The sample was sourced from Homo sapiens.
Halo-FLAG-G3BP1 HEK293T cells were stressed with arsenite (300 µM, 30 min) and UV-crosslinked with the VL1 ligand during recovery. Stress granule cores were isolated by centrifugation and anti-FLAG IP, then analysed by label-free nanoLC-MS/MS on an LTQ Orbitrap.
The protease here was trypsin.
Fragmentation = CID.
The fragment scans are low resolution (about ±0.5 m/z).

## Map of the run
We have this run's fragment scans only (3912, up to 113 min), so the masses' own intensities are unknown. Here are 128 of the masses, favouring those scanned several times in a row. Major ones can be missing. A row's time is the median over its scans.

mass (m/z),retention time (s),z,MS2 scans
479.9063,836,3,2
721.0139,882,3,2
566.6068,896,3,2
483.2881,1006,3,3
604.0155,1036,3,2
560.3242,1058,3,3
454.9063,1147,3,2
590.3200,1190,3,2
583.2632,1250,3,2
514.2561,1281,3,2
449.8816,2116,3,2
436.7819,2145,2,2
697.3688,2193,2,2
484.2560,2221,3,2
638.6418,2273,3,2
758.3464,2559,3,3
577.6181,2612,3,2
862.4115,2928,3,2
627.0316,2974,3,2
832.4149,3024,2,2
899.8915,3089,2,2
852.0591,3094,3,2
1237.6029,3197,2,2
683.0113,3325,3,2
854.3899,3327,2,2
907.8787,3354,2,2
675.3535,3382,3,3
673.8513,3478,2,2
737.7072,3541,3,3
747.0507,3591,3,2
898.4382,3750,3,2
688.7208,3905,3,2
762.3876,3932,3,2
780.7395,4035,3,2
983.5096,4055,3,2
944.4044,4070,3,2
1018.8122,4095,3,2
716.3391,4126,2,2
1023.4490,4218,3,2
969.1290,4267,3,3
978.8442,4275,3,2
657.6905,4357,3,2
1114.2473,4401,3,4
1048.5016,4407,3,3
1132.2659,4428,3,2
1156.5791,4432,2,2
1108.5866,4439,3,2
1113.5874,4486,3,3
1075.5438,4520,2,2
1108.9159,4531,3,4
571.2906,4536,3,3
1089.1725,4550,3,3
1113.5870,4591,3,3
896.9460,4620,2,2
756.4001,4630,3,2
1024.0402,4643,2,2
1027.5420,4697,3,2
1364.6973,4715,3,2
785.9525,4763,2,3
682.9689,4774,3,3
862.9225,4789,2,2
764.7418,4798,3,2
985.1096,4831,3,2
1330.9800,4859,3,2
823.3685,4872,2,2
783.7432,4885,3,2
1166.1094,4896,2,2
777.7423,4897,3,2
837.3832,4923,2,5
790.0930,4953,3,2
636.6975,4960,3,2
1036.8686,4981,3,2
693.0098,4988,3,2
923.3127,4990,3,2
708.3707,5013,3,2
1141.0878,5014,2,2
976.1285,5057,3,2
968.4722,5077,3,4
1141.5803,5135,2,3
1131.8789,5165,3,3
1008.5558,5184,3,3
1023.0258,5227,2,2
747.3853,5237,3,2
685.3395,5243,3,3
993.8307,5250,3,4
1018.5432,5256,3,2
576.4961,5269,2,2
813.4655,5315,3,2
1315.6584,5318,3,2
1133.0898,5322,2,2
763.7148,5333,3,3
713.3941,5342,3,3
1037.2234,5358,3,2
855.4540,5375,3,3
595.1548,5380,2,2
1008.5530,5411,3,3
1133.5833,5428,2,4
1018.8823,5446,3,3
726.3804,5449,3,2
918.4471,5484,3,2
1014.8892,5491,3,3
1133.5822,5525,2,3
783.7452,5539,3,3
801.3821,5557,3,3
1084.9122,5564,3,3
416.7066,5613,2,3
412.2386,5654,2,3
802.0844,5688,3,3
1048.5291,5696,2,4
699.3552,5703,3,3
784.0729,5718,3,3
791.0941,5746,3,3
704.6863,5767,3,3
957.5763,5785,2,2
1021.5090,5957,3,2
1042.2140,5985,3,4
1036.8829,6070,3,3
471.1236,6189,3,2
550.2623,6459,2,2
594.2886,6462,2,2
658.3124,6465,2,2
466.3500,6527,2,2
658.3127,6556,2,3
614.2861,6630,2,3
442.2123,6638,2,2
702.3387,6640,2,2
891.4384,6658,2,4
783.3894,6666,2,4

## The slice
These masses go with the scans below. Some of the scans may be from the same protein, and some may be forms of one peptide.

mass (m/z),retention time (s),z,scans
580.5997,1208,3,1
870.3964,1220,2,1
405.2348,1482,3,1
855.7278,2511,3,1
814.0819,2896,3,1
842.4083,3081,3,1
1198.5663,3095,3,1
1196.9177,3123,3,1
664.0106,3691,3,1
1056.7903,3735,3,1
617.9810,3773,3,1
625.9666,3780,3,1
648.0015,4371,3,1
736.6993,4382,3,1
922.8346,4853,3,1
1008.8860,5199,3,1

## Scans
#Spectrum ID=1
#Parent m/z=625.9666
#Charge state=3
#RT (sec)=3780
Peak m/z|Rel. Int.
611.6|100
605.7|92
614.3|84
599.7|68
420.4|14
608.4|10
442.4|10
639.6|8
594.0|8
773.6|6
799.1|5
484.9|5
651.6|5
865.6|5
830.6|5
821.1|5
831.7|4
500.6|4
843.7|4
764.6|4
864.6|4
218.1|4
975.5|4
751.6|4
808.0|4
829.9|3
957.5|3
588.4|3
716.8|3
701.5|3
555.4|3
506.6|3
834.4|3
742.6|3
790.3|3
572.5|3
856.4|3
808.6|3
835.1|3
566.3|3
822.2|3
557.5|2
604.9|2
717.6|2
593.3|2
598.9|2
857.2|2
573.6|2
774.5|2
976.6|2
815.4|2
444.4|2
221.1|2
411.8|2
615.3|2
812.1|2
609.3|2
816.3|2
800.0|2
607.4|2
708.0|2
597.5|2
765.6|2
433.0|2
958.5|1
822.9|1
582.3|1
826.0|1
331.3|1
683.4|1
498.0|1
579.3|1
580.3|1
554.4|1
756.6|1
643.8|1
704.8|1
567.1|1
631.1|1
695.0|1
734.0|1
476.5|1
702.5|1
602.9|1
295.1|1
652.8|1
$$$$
Sequences that fit: none found

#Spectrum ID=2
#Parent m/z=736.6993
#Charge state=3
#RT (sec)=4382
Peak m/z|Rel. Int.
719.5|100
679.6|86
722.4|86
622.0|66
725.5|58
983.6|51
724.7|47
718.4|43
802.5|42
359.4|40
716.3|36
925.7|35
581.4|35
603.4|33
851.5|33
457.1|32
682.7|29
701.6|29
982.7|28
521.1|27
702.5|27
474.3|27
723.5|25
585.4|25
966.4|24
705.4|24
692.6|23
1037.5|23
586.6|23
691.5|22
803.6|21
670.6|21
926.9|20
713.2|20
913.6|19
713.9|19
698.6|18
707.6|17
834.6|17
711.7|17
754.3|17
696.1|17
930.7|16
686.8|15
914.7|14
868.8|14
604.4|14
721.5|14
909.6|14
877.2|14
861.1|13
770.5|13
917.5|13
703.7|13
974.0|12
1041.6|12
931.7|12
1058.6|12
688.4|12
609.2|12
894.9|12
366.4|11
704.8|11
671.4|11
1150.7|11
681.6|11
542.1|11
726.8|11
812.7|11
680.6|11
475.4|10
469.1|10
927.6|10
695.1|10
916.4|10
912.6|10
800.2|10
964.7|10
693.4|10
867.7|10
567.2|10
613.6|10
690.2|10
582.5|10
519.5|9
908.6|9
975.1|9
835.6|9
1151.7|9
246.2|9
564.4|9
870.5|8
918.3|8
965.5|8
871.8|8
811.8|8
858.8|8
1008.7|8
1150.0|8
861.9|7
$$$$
Sequences that fit:
  NKLNDLEDALQQAKEDLAR plus an aluminium ion in place of three protons (+23.958 Da), site not determined [90%]
Protein: Keratin, type II cytoskeletal 1 (KRT1, P04264) (or a close relative), a common contaminant
Peak annotations: y2 (246.2) | y3 (359.4) | y4 (474.3) | y4 M+1 (475.4) | b9²⁺ (519.5) | b5 (585.4) | y5 (603.4) | y5 M+1 (604.4) | y11²⁺ (622.0) | y12²⁺ (679.6) | y7 (802.5) | y14²⁺ (812.7) | b7 (851.5) | b16²⁺ (925.7) | y8 (930.7) | b8 (966.4) | y17²⁺ (983.6) | b18-H2O²⁺ (1008.7) | b9 (1037.5) | y9 (1058.6) | b10 (1150.7) | b10 M+1 (1151.7)

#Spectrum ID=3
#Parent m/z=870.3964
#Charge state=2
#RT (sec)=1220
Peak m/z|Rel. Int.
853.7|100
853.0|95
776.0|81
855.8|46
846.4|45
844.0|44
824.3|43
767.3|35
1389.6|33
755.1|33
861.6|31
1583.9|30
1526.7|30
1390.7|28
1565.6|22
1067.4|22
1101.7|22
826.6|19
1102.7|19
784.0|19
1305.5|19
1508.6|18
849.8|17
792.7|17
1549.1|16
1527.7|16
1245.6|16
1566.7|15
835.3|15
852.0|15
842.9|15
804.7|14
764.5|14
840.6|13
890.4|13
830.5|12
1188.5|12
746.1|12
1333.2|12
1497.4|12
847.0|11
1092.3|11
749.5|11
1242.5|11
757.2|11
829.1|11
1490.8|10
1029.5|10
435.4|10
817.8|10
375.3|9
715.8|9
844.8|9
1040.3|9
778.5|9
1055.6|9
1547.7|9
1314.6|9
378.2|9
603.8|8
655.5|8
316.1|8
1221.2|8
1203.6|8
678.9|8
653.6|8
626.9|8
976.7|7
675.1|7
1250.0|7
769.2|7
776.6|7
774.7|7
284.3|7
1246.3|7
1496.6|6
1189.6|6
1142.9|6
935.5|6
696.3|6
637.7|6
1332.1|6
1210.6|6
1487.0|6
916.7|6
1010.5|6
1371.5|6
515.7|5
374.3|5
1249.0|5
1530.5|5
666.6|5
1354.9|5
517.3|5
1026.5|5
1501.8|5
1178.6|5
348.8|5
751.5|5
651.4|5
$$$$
Sequences that fit:
  GRHGSGSGQSSSYGPYR [99%]
Protein: Hornerin (HRNR, Q86YZ3), a common contaminant
Peak annotations: y3 (435.4) | y5 (655.5) | b8 (696.3) | b9 (824.3) | y7 (829.1) | parent-H2O²⁺ (861.6) | y9-H2O (1026.5) | b12-H2O (1067.4) | y11 (1188.5) | y11 M+1 (1189.6) | y12 (1245.6) | b14 (1305.5) | y13-H2O (1314.6) | y14-H2O (1371.5) | y14 (1389.6) | y14 M+1 (1390.7) | y15-H2O (1508.6) | y15 (1526.7) | y15 M+1 (1527.7) | b16-H2O (1547.7) | b16 (1565.6) | b16 M+1 (1566.7)

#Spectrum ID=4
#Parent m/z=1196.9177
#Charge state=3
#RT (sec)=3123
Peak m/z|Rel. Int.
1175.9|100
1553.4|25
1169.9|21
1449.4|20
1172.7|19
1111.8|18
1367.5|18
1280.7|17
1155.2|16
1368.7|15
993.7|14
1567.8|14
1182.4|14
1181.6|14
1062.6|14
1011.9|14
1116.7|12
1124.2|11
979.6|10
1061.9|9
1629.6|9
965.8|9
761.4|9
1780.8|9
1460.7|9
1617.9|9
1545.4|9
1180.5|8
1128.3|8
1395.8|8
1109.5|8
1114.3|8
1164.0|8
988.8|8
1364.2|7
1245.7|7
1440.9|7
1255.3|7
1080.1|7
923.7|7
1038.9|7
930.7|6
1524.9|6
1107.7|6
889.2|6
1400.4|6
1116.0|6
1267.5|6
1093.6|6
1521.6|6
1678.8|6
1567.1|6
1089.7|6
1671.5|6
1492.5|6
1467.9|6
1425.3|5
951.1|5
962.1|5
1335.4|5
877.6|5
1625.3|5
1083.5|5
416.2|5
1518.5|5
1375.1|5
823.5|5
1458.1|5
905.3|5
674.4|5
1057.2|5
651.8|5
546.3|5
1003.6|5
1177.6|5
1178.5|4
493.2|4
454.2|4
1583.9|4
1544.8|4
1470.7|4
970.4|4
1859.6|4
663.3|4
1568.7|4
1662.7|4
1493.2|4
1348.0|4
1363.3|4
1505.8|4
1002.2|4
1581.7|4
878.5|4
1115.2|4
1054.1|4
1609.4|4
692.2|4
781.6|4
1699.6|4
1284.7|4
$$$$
Sequences that fit:
  KLLEGEEC[Carbamidomethyl]RM[Oxidation]SGDLSSNVTVSVTSSTISSNVASK [99%]
Protein: Keratin, type II cytoskeletal 2 epidermal (KRT2, P35908) (or a close relative), a common contaminant
Peak annotations: y7-H2O (674.4) | y7 (692.2) | b13²⁺ (761.4) | b17²⁺ (962.1) | y10 (993.7) | b18²⁺ (1011.9) | b19²⁺ (1061.9) | b20²⁺ or y23-H2O²⁺ (1111.8) | y32³⁺ (1116.7) | b21²⁺ or y24-H2O²⁺ (1155.2) | y12 (1181.6) | b23²⁺ (1255.3) | y13 (1280.7) | y14 (1367.5) | y14 M+1 (1368.7) | y27²⁺ (1395.8) | b27²⁺ (1449.4) | y28²⁺ (1460.7) | b13 (1521.6) | y29²⁺ (1524.9) | y30²⁺ (1553.4) | y16 (1567.8) | y16 M+1 (1568.7) | y31²⁺ (1617.9) | y18 or a16 (1780.8)

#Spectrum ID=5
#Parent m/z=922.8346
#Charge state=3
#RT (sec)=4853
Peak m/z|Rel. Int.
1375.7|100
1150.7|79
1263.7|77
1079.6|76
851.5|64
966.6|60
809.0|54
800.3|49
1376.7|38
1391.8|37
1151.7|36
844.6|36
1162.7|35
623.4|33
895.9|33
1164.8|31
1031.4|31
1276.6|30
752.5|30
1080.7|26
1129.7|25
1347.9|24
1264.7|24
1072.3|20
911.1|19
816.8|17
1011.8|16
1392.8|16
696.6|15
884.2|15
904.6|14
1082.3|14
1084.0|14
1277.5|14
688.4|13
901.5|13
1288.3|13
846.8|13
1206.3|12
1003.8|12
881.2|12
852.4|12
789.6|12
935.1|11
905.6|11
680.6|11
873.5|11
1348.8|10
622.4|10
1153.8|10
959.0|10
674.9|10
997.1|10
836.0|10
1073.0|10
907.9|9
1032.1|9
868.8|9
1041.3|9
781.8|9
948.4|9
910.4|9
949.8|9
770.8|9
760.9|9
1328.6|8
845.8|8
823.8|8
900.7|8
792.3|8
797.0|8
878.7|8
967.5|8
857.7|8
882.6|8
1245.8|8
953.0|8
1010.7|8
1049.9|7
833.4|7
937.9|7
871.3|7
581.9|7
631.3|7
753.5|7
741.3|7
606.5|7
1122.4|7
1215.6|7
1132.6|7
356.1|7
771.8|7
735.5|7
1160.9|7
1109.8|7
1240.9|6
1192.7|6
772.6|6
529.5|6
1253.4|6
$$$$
Sequences that fit:
  LLRDYQELMNVKLALDVEIATYR [99%]
Protein: Keratin, type II cytoskeletal 2 epidermal (KRT2, P35908) (or a close relative), a common contaminant
Peak annotations: b9²⁺ (581.9) | y5 (623.4) | b11²⁺ (688.4) | y12²⁺ (696.6) | b12²⁺ or y6 (752.5) | b6 (789.6) | b13²⁺ (809.0) | b14²⁺ (844.6) | y7 (851.5) | y7 M+1 (852.4) | y15²⁺ (868.8) | b7-NH3 or b15²⁺ (901.5) | y8 (966.6) | y8 M+1 (967.5) | b18²⁺ (1073.0) | y9 (1079.6) | y9 M+1 (1080.7) | y10-H2O (1132.6) | y10 (1150.7) | y10 M+1 (1151.7) | b9 (1162.7) | b20²⁺ (1164.8) | y20²⁺ (1192.7) | b21-H2O²⁺ (1206.3) | y11-H2O (1245.8) | y11 (1263.7) | y11 M+1 (1264.7) | b10 (1276.6) | b10 M+1 (1277.5) | b11 (1375.7) | b11 M+1 (1376.7) | y12 (1391.8) | y12 M+1 (1392.8)

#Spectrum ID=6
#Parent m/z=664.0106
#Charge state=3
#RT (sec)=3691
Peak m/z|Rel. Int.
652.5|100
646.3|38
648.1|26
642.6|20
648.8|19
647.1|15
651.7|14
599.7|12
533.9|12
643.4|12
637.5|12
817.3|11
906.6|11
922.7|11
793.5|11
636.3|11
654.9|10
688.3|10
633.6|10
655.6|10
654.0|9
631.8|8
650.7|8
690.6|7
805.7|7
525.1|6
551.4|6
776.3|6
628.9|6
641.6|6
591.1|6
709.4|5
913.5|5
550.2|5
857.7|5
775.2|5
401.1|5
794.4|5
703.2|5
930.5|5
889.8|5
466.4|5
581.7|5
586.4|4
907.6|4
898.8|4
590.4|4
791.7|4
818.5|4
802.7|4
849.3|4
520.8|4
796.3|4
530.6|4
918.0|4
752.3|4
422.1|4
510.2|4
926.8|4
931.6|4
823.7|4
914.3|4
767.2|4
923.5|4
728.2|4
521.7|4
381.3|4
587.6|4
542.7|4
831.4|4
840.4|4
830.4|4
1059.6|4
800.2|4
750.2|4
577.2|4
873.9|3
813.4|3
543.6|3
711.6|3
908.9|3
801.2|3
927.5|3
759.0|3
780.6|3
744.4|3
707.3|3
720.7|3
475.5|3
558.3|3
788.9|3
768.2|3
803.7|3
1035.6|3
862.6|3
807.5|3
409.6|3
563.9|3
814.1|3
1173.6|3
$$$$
Sequences that fit: no confident match

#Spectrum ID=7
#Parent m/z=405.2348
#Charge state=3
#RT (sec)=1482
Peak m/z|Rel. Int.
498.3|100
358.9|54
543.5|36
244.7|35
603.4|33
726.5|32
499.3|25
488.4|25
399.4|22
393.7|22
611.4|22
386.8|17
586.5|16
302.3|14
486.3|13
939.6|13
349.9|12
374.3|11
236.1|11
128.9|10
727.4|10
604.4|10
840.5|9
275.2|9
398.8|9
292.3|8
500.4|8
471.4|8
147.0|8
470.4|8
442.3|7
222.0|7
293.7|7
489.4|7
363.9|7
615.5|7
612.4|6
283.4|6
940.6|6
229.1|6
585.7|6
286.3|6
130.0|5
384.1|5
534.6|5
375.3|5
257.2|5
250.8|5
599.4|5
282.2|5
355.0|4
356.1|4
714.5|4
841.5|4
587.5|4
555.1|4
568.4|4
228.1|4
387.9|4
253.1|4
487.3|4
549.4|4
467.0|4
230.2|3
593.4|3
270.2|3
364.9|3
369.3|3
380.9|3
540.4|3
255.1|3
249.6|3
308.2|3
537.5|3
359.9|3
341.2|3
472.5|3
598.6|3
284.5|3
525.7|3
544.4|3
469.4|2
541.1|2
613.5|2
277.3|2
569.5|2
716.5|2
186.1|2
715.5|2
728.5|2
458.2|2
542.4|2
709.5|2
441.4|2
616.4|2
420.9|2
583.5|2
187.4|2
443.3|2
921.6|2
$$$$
Sequences that fit:
  NNRILDELVK [99%]
Protein: E3 ubiquitin-protein ligase RAD18 (RAD18, Q9NS91)
Peak annotations: b2 (229.1) | y4²⁺ (244.7) | y5²⁺ (302.3) | y6-H2O²⁺ (349.9) | y6²⁺ (358.9) | parent-H2O³⁺ (399.4) | y4-NH3 (471.4) | y4-NH3 M+1 (472.5) | y4 (488.4) | y4 M+1 (489.4) | b4 (498.3) | b4 M+1 (499.3) | b5-H2O (593.4) | y5 (603.4) | y5 M+1 (604.4) | b5 (611.4) | b5 M+1 (612.4) | y6 (716.5) | b6 (726.5) | b6 M+1 (727.4)

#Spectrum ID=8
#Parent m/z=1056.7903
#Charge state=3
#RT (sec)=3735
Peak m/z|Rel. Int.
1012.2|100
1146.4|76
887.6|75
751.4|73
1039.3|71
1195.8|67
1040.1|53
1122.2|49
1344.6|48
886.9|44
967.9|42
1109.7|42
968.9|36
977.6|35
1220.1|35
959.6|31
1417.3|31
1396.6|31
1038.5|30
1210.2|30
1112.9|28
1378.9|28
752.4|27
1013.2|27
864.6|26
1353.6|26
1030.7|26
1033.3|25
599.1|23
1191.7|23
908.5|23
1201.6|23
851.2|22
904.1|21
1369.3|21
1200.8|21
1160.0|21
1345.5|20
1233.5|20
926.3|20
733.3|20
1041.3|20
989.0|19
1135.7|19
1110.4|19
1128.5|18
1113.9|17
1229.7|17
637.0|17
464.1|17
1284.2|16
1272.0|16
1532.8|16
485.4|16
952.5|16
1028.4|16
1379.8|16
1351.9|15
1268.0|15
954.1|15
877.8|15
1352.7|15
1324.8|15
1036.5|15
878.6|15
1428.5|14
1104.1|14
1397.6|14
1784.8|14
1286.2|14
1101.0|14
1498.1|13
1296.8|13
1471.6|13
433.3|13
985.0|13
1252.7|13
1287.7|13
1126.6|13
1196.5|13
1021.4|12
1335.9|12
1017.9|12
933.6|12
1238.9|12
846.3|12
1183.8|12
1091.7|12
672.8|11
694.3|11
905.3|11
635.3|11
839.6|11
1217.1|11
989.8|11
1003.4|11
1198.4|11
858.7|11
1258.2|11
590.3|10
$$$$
Sequences that fit:
  VC[Trioxidation]GRGGGGSFGYSYGGGSGGGFSASSLGGGFGGGSR [80%]
Protein: Keratin, type I cytoskeletal 9 (KRT9, P35527) (or a close relative), a common contaminant, if the peptide is right
Peak annotations: y5 (433.3) | b4 or b10²⁺ (464.1) | b7 (635.3) | y8 (694.3) | y9 (751.4) | y9 M+1 (752.4) | y21²⁺ (858.7) | y10 (864.6) | y22²⁺ (886.9) | b10-H2O (908.5) | b10 (926.3) | y11-H2O (933.6) | y24²⁺ (1012.2) | b23²⁺ (1030.7) | y12 (1038.5) | y13 or b25²⁺ (1109.7) | y26²⁺ (1122.2) | b12-H2O (1128.5) | b12 (1146.4) | y27²⁺ (1195.8) | y14 (1196.5) | b13 (1233.5) | y31²⁺ (1324.8) | b14 (1396.6) | b14 M+1 (1397.6) | b35²⁺ (1498.1)

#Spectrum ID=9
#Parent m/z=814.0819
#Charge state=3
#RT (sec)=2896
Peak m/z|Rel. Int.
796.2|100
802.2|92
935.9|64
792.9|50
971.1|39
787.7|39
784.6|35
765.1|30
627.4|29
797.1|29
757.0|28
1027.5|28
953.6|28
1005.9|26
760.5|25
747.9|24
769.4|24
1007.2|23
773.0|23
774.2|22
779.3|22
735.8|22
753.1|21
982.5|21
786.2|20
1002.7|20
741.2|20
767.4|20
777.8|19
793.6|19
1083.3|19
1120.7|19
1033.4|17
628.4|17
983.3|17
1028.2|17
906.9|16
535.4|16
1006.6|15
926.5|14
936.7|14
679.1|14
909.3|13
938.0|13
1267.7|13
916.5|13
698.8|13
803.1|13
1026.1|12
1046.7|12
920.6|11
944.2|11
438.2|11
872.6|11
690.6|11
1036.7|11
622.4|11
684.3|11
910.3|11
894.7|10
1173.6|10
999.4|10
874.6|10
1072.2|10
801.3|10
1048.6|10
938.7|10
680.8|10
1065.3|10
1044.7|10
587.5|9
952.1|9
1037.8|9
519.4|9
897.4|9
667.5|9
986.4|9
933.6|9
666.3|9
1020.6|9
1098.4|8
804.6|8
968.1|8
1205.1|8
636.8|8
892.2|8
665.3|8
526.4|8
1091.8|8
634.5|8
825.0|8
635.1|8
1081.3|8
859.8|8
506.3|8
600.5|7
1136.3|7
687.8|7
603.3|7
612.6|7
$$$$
Sequences that fit:
  ISSVLAGGSC[Propionamide]RAPSTYGGGLSVSSR [40%]
Protein: Keratin, type I cytoskeletal 16 (KRT16, P08779) (or a close relative), a common contaminant, if the peptide is right
Peak annotations: y5 (535.4) | b12²⁺ (587.5) | a7 (600.5) | y13²⁺ (634.5) | y15²⁺ (747.9) | y18²⁺ (906.9) | y19²⁺ (935.9) | b20²⁺ (953.6) | y20²⁺ (971.1) | y10 (982.5) | y21²⁺ (1027.5) | b22²⁺ (1046.7) | y23²⁺ (1120.7) | b12 (1173.6) | y13 (1267.7)

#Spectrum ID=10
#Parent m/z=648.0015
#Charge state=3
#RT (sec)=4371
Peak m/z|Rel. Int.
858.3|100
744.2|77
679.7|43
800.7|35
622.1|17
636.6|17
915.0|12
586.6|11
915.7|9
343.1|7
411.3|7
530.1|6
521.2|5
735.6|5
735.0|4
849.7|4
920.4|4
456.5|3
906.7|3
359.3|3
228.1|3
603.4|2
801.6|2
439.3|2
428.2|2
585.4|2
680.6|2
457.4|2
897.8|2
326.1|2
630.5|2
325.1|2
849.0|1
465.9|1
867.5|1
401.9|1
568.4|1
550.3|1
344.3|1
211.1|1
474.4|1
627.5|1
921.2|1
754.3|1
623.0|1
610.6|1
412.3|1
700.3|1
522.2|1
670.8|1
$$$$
Compared with scan 2, the neutral mass is about 266.09 Da lighter. The peaks in common include that scan's y3, y5, y11²⁺ and y12²⁺.
Sequences that fit:
  LNDLEDALQQAKEDLAR [99%]
Protein: Keratin, type II cytoskeletal 1 (KRT1, P04264) (or a close relative), a common contaminant
Peak annotations: b3 (343.1) | y3 (359.3) | b4-NH3 (439.3) | y9²⁺ (530.1) | y10²⁺ (586.6) | y5 (603.4) | y11²⁺ (622.1) | y12²⁺ (679.7) | y13²⁺ (744.2) | y14²⁺ (800.7) | y15²⁺ (858.3) | y16²⁺ (915.0)

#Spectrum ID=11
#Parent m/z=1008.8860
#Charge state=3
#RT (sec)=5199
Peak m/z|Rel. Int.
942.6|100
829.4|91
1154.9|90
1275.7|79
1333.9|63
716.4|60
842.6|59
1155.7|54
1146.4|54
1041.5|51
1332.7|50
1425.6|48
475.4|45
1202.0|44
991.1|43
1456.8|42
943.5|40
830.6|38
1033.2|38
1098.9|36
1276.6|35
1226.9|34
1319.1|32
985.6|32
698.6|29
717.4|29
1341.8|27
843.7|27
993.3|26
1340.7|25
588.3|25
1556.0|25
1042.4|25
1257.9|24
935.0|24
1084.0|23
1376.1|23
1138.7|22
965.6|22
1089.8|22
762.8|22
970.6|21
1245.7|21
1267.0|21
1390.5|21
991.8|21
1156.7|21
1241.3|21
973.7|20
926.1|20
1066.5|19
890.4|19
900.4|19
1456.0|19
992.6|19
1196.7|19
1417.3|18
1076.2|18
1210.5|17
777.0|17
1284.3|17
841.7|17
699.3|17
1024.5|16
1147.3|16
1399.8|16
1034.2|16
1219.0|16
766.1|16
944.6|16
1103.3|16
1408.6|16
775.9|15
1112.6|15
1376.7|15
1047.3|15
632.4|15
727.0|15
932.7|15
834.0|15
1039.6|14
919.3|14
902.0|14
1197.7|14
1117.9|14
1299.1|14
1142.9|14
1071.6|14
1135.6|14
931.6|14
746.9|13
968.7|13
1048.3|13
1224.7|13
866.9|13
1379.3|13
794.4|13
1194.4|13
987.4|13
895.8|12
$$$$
Sequences that fit:
  TIEDLRNKILTATVDNAN[Deamidated]VLLQIDNAR [65%]
  TIEDLRNKILTATVDN[Deamidated]ANVLLQIDNAR [20%]
  TIEDLRN[Deamidated]KILTATVDNANVLLQIDNAR [5%]
Localization is not certain.
Protein: Keratin, type I cytoskeletal 14 (KRT14, P02533) (or a close relative), a common contaminant
Peak annotations (best match): y4 (475.4) | y5 (588.3) | y6 (716.4) | y6 M+1 (717.4) | y7 (829.4) | y7 M+1 (830.6) | b15²⁺ or b7 (842.6) | b17²⁺ (935.0) | y8 (942.6) | y8 M+1 (943.5) | b8 (970.6) | b19-H2O²⁺ (1033.2) | b20-H2O²⁺ (1089.8) | b20²⁺ (1098.9) | y10-H2O (1138.7) | b21-H2O²⁺ (1146.4) | y10 (1156.7) | b10 (1196.7) | b10 M+1 (1197.7) | b23²⁺ (1275.7) | y12 (1341.8) | b25²⁺ (1390.5) | b26²⁺ (1425.6) | y13 (1456.8)

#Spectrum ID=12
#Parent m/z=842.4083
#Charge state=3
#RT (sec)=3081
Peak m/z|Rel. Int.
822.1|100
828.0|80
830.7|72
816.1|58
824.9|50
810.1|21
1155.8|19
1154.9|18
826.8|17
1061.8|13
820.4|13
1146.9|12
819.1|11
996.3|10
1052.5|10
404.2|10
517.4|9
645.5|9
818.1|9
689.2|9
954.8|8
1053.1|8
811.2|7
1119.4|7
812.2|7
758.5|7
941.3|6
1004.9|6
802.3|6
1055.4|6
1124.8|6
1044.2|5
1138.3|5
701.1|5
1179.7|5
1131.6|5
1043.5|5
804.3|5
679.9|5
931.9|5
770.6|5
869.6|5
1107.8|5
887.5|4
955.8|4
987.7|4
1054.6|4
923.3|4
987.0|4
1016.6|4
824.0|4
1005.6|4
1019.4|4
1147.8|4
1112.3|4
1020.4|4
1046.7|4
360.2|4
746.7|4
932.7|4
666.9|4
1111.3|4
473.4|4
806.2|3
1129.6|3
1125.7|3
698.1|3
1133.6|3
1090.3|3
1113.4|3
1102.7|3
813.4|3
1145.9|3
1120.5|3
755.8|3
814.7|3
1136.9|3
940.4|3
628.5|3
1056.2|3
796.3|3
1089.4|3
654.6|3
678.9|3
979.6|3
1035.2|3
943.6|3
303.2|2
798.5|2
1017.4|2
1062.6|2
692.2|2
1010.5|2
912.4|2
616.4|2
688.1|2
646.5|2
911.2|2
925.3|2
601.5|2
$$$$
Sequences that fit: none found

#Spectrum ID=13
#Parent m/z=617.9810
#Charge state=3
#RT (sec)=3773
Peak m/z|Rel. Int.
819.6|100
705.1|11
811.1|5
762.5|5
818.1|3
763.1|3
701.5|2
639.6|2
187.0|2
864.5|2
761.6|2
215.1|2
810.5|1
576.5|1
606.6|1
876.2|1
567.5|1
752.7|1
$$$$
Sequences that fit:
  TLNDMRQEYEQLIAK [99%]
Protein: Keratin, type I cytoskeletal 9 (KRT9, P35527) (or a close relative), a common contaminant
Peak annotations: a2 (187.0) | y10²⁺ (639.6) | y6 (701.5) | y11²⁺ or b11²⁺ (705.1) | y12²⁺ (762.5) | b13²⁺ (818.1) | y13²⁺ (819.6) | y7 (864.5)

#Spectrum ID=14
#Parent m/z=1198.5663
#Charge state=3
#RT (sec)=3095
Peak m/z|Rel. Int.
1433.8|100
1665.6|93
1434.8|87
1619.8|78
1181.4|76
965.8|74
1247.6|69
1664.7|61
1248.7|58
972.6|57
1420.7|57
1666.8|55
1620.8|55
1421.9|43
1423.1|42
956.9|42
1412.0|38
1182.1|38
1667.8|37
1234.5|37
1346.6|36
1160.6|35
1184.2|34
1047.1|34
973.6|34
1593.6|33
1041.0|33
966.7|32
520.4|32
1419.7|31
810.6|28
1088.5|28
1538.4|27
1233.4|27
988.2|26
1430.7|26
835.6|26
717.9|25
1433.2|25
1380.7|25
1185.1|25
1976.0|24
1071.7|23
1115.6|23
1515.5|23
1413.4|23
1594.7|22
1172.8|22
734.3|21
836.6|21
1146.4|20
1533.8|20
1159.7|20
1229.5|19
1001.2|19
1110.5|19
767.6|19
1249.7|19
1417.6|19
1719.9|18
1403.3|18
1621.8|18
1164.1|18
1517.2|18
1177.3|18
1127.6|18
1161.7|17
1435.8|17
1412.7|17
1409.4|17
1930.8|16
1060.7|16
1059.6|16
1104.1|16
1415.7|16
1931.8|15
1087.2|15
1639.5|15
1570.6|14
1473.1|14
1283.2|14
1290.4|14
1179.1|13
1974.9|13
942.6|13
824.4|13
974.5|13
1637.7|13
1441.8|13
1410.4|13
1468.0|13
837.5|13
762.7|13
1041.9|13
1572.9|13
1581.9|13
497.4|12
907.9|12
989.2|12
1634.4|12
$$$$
Sequences that fit:
  TLLEGEESRMSGEC[Propionamide]APNVSVSVSTSHTTISGGGSR [90%]
Protein: Keratin, type II cytoskeletal 1 (KRT1, P04264) (or a close relative), a common contaminant
Peak annotations: y6 (520.4) | y8 (734.3) | y17²⁺ (810.6) | y9 (835.6) | y20²⁺ (965.8) | y10 (972.6) | y10 M+1 (973.6) | b18²⁺ (988.2) | y21²⁺ (1001.2) | y11 (1059.6) | y22²⁺ (1088.5) | b21-H2O²⁺ (1115.6) | b10 (1146.4) | y12 (1160.6) | y12 M+1 (1161.7) | y24²⁺ (1181.4) | y13 (1247.6) | y13 M+1 (1248.7) | y26²⁺ or b12 (1290.4) | y14 (1346.6) | y28²⁺ (1412.0) | y15-H2O (1415.7) | b13 (1419.7) | b27²⁺ (1430.7) | y15 (1433.8) | y15 M+1 (1434.8) | b14 (1593.6) | b14 M+1 (1594.7) | y17 (1619.8) | y17 M+1 (1620.8) | b15 (1664.7) | b18 (1974.9)

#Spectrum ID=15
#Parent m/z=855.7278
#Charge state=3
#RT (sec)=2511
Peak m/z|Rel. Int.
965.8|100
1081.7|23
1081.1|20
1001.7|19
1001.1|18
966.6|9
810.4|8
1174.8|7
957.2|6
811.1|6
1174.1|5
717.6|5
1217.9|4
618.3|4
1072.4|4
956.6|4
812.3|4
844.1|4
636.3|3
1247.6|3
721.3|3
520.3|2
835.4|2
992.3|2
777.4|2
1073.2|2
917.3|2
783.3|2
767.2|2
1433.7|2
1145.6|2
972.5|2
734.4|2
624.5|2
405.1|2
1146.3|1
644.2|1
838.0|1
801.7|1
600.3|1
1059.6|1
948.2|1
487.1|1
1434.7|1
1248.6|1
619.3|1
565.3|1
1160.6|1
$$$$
Compared with scan 14, the neutral mass is about 1028.52 Da lighter. Shared peaks include scan 14's y6, y9, y13, y15, y17²⁺, y20²⁺ and y21²⁺. Shifted by that mass: that scan's b15 to 636.3 (b6 here).
Sequences that fit:
  MSGEC[Carbamidomethyl]APNVSVSVSTSHTTISGGGSR [99%]
Protein: Keratin, type II cytoskeletal 1 (KRT1, P04264) (or a close relative), a common contaminant
Peak annotations: y6 (520.3) | b6-H2O (618.3) | b6-H2O M+1 (619.3) | b6 (636.3) | y15²⁺ (717.6) | y22³⁺ (721.3) | y16²⁺ (767.2) | y24³⁺ (783.3) | y17²⁺ (810.4) | y9 (835.4) | y19²⁺ (917.3) | y20-H2O²⁺ (956.6) | y20²⁺ (965.8) | y21²⁺ (1001.1) | y22²⁺ (1081.1) | y24²⁺ (1174.1) | y25²⁺ (1217.9) | y13 (1247.6) | y13 M+1 (1248.6) | y15 (1433.7) | y15 M+1 (1434.7)

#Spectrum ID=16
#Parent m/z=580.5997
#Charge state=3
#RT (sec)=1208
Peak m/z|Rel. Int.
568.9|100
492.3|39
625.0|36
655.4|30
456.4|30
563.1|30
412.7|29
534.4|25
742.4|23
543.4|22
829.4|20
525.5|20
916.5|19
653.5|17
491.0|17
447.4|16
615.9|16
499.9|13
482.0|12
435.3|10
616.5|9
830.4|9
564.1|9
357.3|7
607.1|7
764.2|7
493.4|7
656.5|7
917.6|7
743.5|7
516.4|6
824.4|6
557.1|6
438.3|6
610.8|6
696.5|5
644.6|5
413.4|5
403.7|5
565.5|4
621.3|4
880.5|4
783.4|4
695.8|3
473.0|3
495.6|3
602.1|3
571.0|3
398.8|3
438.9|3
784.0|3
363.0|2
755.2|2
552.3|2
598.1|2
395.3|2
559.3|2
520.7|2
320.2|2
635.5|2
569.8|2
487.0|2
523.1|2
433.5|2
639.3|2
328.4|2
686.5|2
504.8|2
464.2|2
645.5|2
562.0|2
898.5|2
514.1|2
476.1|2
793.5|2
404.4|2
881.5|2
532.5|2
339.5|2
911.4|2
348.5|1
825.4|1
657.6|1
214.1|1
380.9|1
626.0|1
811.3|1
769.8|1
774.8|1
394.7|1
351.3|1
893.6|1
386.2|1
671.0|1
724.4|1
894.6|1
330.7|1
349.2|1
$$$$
The same neutral mass as scan 3, at another charge and at about the same time. Recurring here: that scan's b8, b9, y3, y5 and y7.
Sequences that fit:
  GRHGSGSGQSSSYGPYR [99%]
Protein: Hornerin (HRNR, Q86YZ3), a common contaminant
Peak annotations: b9²⁺ (412.7) | y3 (435.3) | b10-H2O²⁺ (447.4) | b10²⁺ (456.4) | b11-H2O²⁺ (491.0) | y4 (492.3) | y4 M+1 (493.4) | b11²⁺ (499.9) | b12-H2O²⁺ or b6-H2O (534.4) | b12²⁺ (543.4) | b6 (552.3) | b13-H2O²⁺ (615.9) | b7-H2O (621.3) | b13²⁺ (625.0) | b14²⁺ (653.5) | y5 (655.4) | y5 M+1 (656.5) | b8 (696.5) | y6 (742.4) | y6 M+1 (743.5) | b16²⁺ (783.4) | b9 (824.4) | b9 M+1 (825.4) | y7 (829.4) | y7 M+1 (830.4) | y8 (916.5) | y8 M+1 (917.6)

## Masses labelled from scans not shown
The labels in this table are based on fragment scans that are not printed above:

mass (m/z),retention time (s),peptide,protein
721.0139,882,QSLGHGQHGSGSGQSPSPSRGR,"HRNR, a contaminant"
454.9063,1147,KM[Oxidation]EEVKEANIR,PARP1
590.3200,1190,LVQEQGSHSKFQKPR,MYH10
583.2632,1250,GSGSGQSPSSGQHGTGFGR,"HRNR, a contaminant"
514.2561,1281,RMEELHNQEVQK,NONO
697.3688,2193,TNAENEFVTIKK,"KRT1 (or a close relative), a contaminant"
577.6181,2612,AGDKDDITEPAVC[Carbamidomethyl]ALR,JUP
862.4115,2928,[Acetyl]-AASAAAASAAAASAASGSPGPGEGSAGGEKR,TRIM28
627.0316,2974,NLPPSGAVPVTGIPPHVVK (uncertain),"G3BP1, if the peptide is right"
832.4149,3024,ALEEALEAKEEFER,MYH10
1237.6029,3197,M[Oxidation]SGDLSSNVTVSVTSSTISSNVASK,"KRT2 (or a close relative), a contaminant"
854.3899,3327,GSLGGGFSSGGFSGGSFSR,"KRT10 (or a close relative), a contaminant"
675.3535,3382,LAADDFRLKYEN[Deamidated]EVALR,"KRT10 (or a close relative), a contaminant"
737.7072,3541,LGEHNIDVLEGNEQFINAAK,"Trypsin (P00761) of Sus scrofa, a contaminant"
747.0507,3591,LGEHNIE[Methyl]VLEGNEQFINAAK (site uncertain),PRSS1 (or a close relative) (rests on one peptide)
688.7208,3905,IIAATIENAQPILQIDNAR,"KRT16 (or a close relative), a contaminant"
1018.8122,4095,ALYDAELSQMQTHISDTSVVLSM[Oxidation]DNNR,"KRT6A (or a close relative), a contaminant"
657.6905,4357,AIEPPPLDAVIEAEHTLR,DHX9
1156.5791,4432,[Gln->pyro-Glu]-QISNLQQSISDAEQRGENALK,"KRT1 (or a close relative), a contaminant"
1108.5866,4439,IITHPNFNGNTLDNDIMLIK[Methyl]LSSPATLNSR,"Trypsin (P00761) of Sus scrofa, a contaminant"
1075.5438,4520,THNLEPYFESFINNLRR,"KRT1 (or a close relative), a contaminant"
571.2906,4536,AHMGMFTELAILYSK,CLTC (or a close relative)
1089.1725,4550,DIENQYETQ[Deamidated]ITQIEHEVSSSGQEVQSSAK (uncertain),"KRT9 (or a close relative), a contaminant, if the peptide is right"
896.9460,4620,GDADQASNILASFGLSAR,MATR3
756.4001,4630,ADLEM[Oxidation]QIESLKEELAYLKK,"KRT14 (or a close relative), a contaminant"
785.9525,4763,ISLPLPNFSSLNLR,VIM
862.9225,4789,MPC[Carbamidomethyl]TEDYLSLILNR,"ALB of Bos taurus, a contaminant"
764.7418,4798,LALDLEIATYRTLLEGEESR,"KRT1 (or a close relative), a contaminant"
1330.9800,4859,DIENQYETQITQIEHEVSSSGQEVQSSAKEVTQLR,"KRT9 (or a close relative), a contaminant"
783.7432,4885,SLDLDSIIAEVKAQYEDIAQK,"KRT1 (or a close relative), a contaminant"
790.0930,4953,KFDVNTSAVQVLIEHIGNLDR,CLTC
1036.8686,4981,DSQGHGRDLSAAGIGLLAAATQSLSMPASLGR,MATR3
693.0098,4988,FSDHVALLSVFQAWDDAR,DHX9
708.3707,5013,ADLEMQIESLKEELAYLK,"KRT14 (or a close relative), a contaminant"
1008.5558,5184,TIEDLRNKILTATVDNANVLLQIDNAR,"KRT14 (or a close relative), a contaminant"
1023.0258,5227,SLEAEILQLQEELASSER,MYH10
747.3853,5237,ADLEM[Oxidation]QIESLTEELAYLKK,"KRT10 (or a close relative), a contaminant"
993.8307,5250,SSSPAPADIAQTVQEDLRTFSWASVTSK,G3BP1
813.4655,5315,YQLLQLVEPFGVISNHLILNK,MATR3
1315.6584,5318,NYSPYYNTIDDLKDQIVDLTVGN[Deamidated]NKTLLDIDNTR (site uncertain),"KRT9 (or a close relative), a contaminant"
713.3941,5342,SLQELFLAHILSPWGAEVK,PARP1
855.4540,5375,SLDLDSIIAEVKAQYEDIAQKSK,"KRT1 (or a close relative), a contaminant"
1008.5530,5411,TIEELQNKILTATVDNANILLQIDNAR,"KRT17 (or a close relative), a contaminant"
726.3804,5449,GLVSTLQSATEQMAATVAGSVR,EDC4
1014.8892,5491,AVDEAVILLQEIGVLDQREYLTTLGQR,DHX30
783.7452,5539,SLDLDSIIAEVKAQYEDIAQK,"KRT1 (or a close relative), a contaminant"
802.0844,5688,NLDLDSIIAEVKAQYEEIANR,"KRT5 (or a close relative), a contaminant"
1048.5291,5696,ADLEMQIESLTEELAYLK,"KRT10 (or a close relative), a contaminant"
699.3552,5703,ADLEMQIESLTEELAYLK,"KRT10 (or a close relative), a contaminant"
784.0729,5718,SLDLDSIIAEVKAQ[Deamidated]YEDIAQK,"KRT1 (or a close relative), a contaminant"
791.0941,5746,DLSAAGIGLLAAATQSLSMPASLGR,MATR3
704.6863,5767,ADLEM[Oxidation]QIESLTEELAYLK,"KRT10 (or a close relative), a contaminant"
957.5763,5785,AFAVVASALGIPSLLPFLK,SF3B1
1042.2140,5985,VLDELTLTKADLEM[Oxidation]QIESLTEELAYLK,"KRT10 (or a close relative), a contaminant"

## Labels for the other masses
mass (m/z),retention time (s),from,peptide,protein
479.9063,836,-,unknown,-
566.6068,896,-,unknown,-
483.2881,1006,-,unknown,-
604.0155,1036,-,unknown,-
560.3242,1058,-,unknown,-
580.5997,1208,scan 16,GRHGSGSGQSSSYGPYR,"HRNR, a contaminant"
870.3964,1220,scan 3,GRHGSGSGQSSSYGPYR,"HRNR, a contaminant"
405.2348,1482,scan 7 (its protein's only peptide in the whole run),NNRILDELVK,RAD18 (rests on one peptide)
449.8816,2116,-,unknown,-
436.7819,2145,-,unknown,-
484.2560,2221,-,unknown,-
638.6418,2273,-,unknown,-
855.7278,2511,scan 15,MSGEC[Carbamidomethyl]APNVSVSVSTSHTTISGGGSR,"KRT1 (or a close relative), a contaminant"
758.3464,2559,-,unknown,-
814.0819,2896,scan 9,ISSVLAGGSC[Propionamide]RAPSTYGGGLSVSSR (only a guess),"KRT16 (or a close relative), a contaminant, if the peptide is right"
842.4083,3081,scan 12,unknown,-
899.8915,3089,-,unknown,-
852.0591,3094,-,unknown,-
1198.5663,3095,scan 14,TLLEGEESRMSGEC[Propionamide]APNVSVSVSTSHTTISGGGSR,"KRT1 (or a close relative), a contaminant"
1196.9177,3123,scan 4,KLLEGEEC[Carbamidomethyl]RM[Oxidation]SGDLSSNVTVSVTSSTISSNVASK,"KRT2 (or a close relative), a contaminant"
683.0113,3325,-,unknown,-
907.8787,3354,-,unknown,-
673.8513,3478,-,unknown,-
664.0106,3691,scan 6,unknown,-
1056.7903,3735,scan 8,VC[Trioxidation]GRGGGGSFGYSYGGGSGGGFSASSLGGGFGGGSR (uncertain),"KRT9 (or a close relative), a contaminant, if the peptide is right"
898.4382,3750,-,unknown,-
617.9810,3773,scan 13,TLNDMRQEYEQLIAK,"KRT9 (or a close relative), a contaminant"
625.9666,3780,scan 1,unknown,-
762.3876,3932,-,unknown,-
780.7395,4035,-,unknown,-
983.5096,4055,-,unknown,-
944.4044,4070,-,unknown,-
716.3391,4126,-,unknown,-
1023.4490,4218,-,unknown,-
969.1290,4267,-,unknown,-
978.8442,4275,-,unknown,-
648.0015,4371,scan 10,LNDLEDALQQAKEDLAR,"KRT1 (or a close relative), a contaminant"
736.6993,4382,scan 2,NKLNDLEDALQQAKEDLAR with an aluminium ion in place of three protons (+23.958 Da) (unlocalised),"KRT1 (or a close relative), a contaminant"
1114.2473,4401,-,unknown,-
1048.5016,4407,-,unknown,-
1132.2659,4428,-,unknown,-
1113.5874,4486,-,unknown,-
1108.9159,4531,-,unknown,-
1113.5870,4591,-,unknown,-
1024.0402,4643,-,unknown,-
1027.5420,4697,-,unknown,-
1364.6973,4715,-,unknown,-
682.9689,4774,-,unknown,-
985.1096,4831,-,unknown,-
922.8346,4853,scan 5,LLRDYQELMNVKLALDVEIATYR,"KRT2 (or a close relative), a contaminant"
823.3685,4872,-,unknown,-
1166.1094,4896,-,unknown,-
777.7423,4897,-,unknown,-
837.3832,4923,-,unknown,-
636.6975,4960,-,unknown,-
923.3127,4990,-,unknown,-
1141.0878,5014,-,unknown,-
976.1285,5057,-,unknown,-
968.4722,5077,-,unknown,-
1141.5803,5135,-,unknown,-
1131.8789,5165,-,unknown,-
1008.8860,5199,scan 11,TIEDLRNKILTATVDNAN[Deamidated]VLLQIDNAR (site uncertain),"KRT14 (or a close relative), a contaminant"
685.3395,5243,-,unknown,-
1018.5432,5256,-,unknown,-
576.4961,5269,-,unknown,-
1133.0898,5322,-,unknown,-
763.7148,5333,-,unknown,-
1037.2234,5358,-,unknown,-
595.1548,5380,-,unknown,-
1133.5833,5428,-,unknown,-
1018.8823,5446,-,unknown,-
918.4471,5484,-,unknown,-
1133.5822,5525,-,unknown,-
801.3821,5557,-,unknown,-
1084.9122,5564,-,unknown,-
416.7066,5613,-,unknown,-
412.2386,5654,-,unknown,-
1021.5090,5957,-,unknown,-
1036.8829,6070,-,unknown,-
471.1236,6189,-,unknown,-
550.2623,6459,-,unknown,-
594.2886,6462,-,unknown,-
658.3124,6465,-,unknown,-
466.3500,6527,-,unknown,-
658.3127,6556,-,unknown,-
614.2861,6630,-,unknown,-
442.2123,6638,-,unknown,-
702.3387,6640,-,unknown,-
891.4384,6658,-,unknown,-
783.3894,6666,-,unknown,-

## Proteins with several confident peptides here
- Scans 2, 10, 14 and 15: 4 peptides of Keratin, type II cytoskeletal 1 (KRT1, P04264), a common contaminant. These scans cover residues 442-460 and 484-518 of its 644 residues.
- Scans 4 and 5: 2 peptides of Keratin, type II cytoskeletal 2 epidermal (KRT2, P35908), a common contaminant. These scans cover residues 459-515 of its 639 residues. 1 of the peptides could also come from a close relative.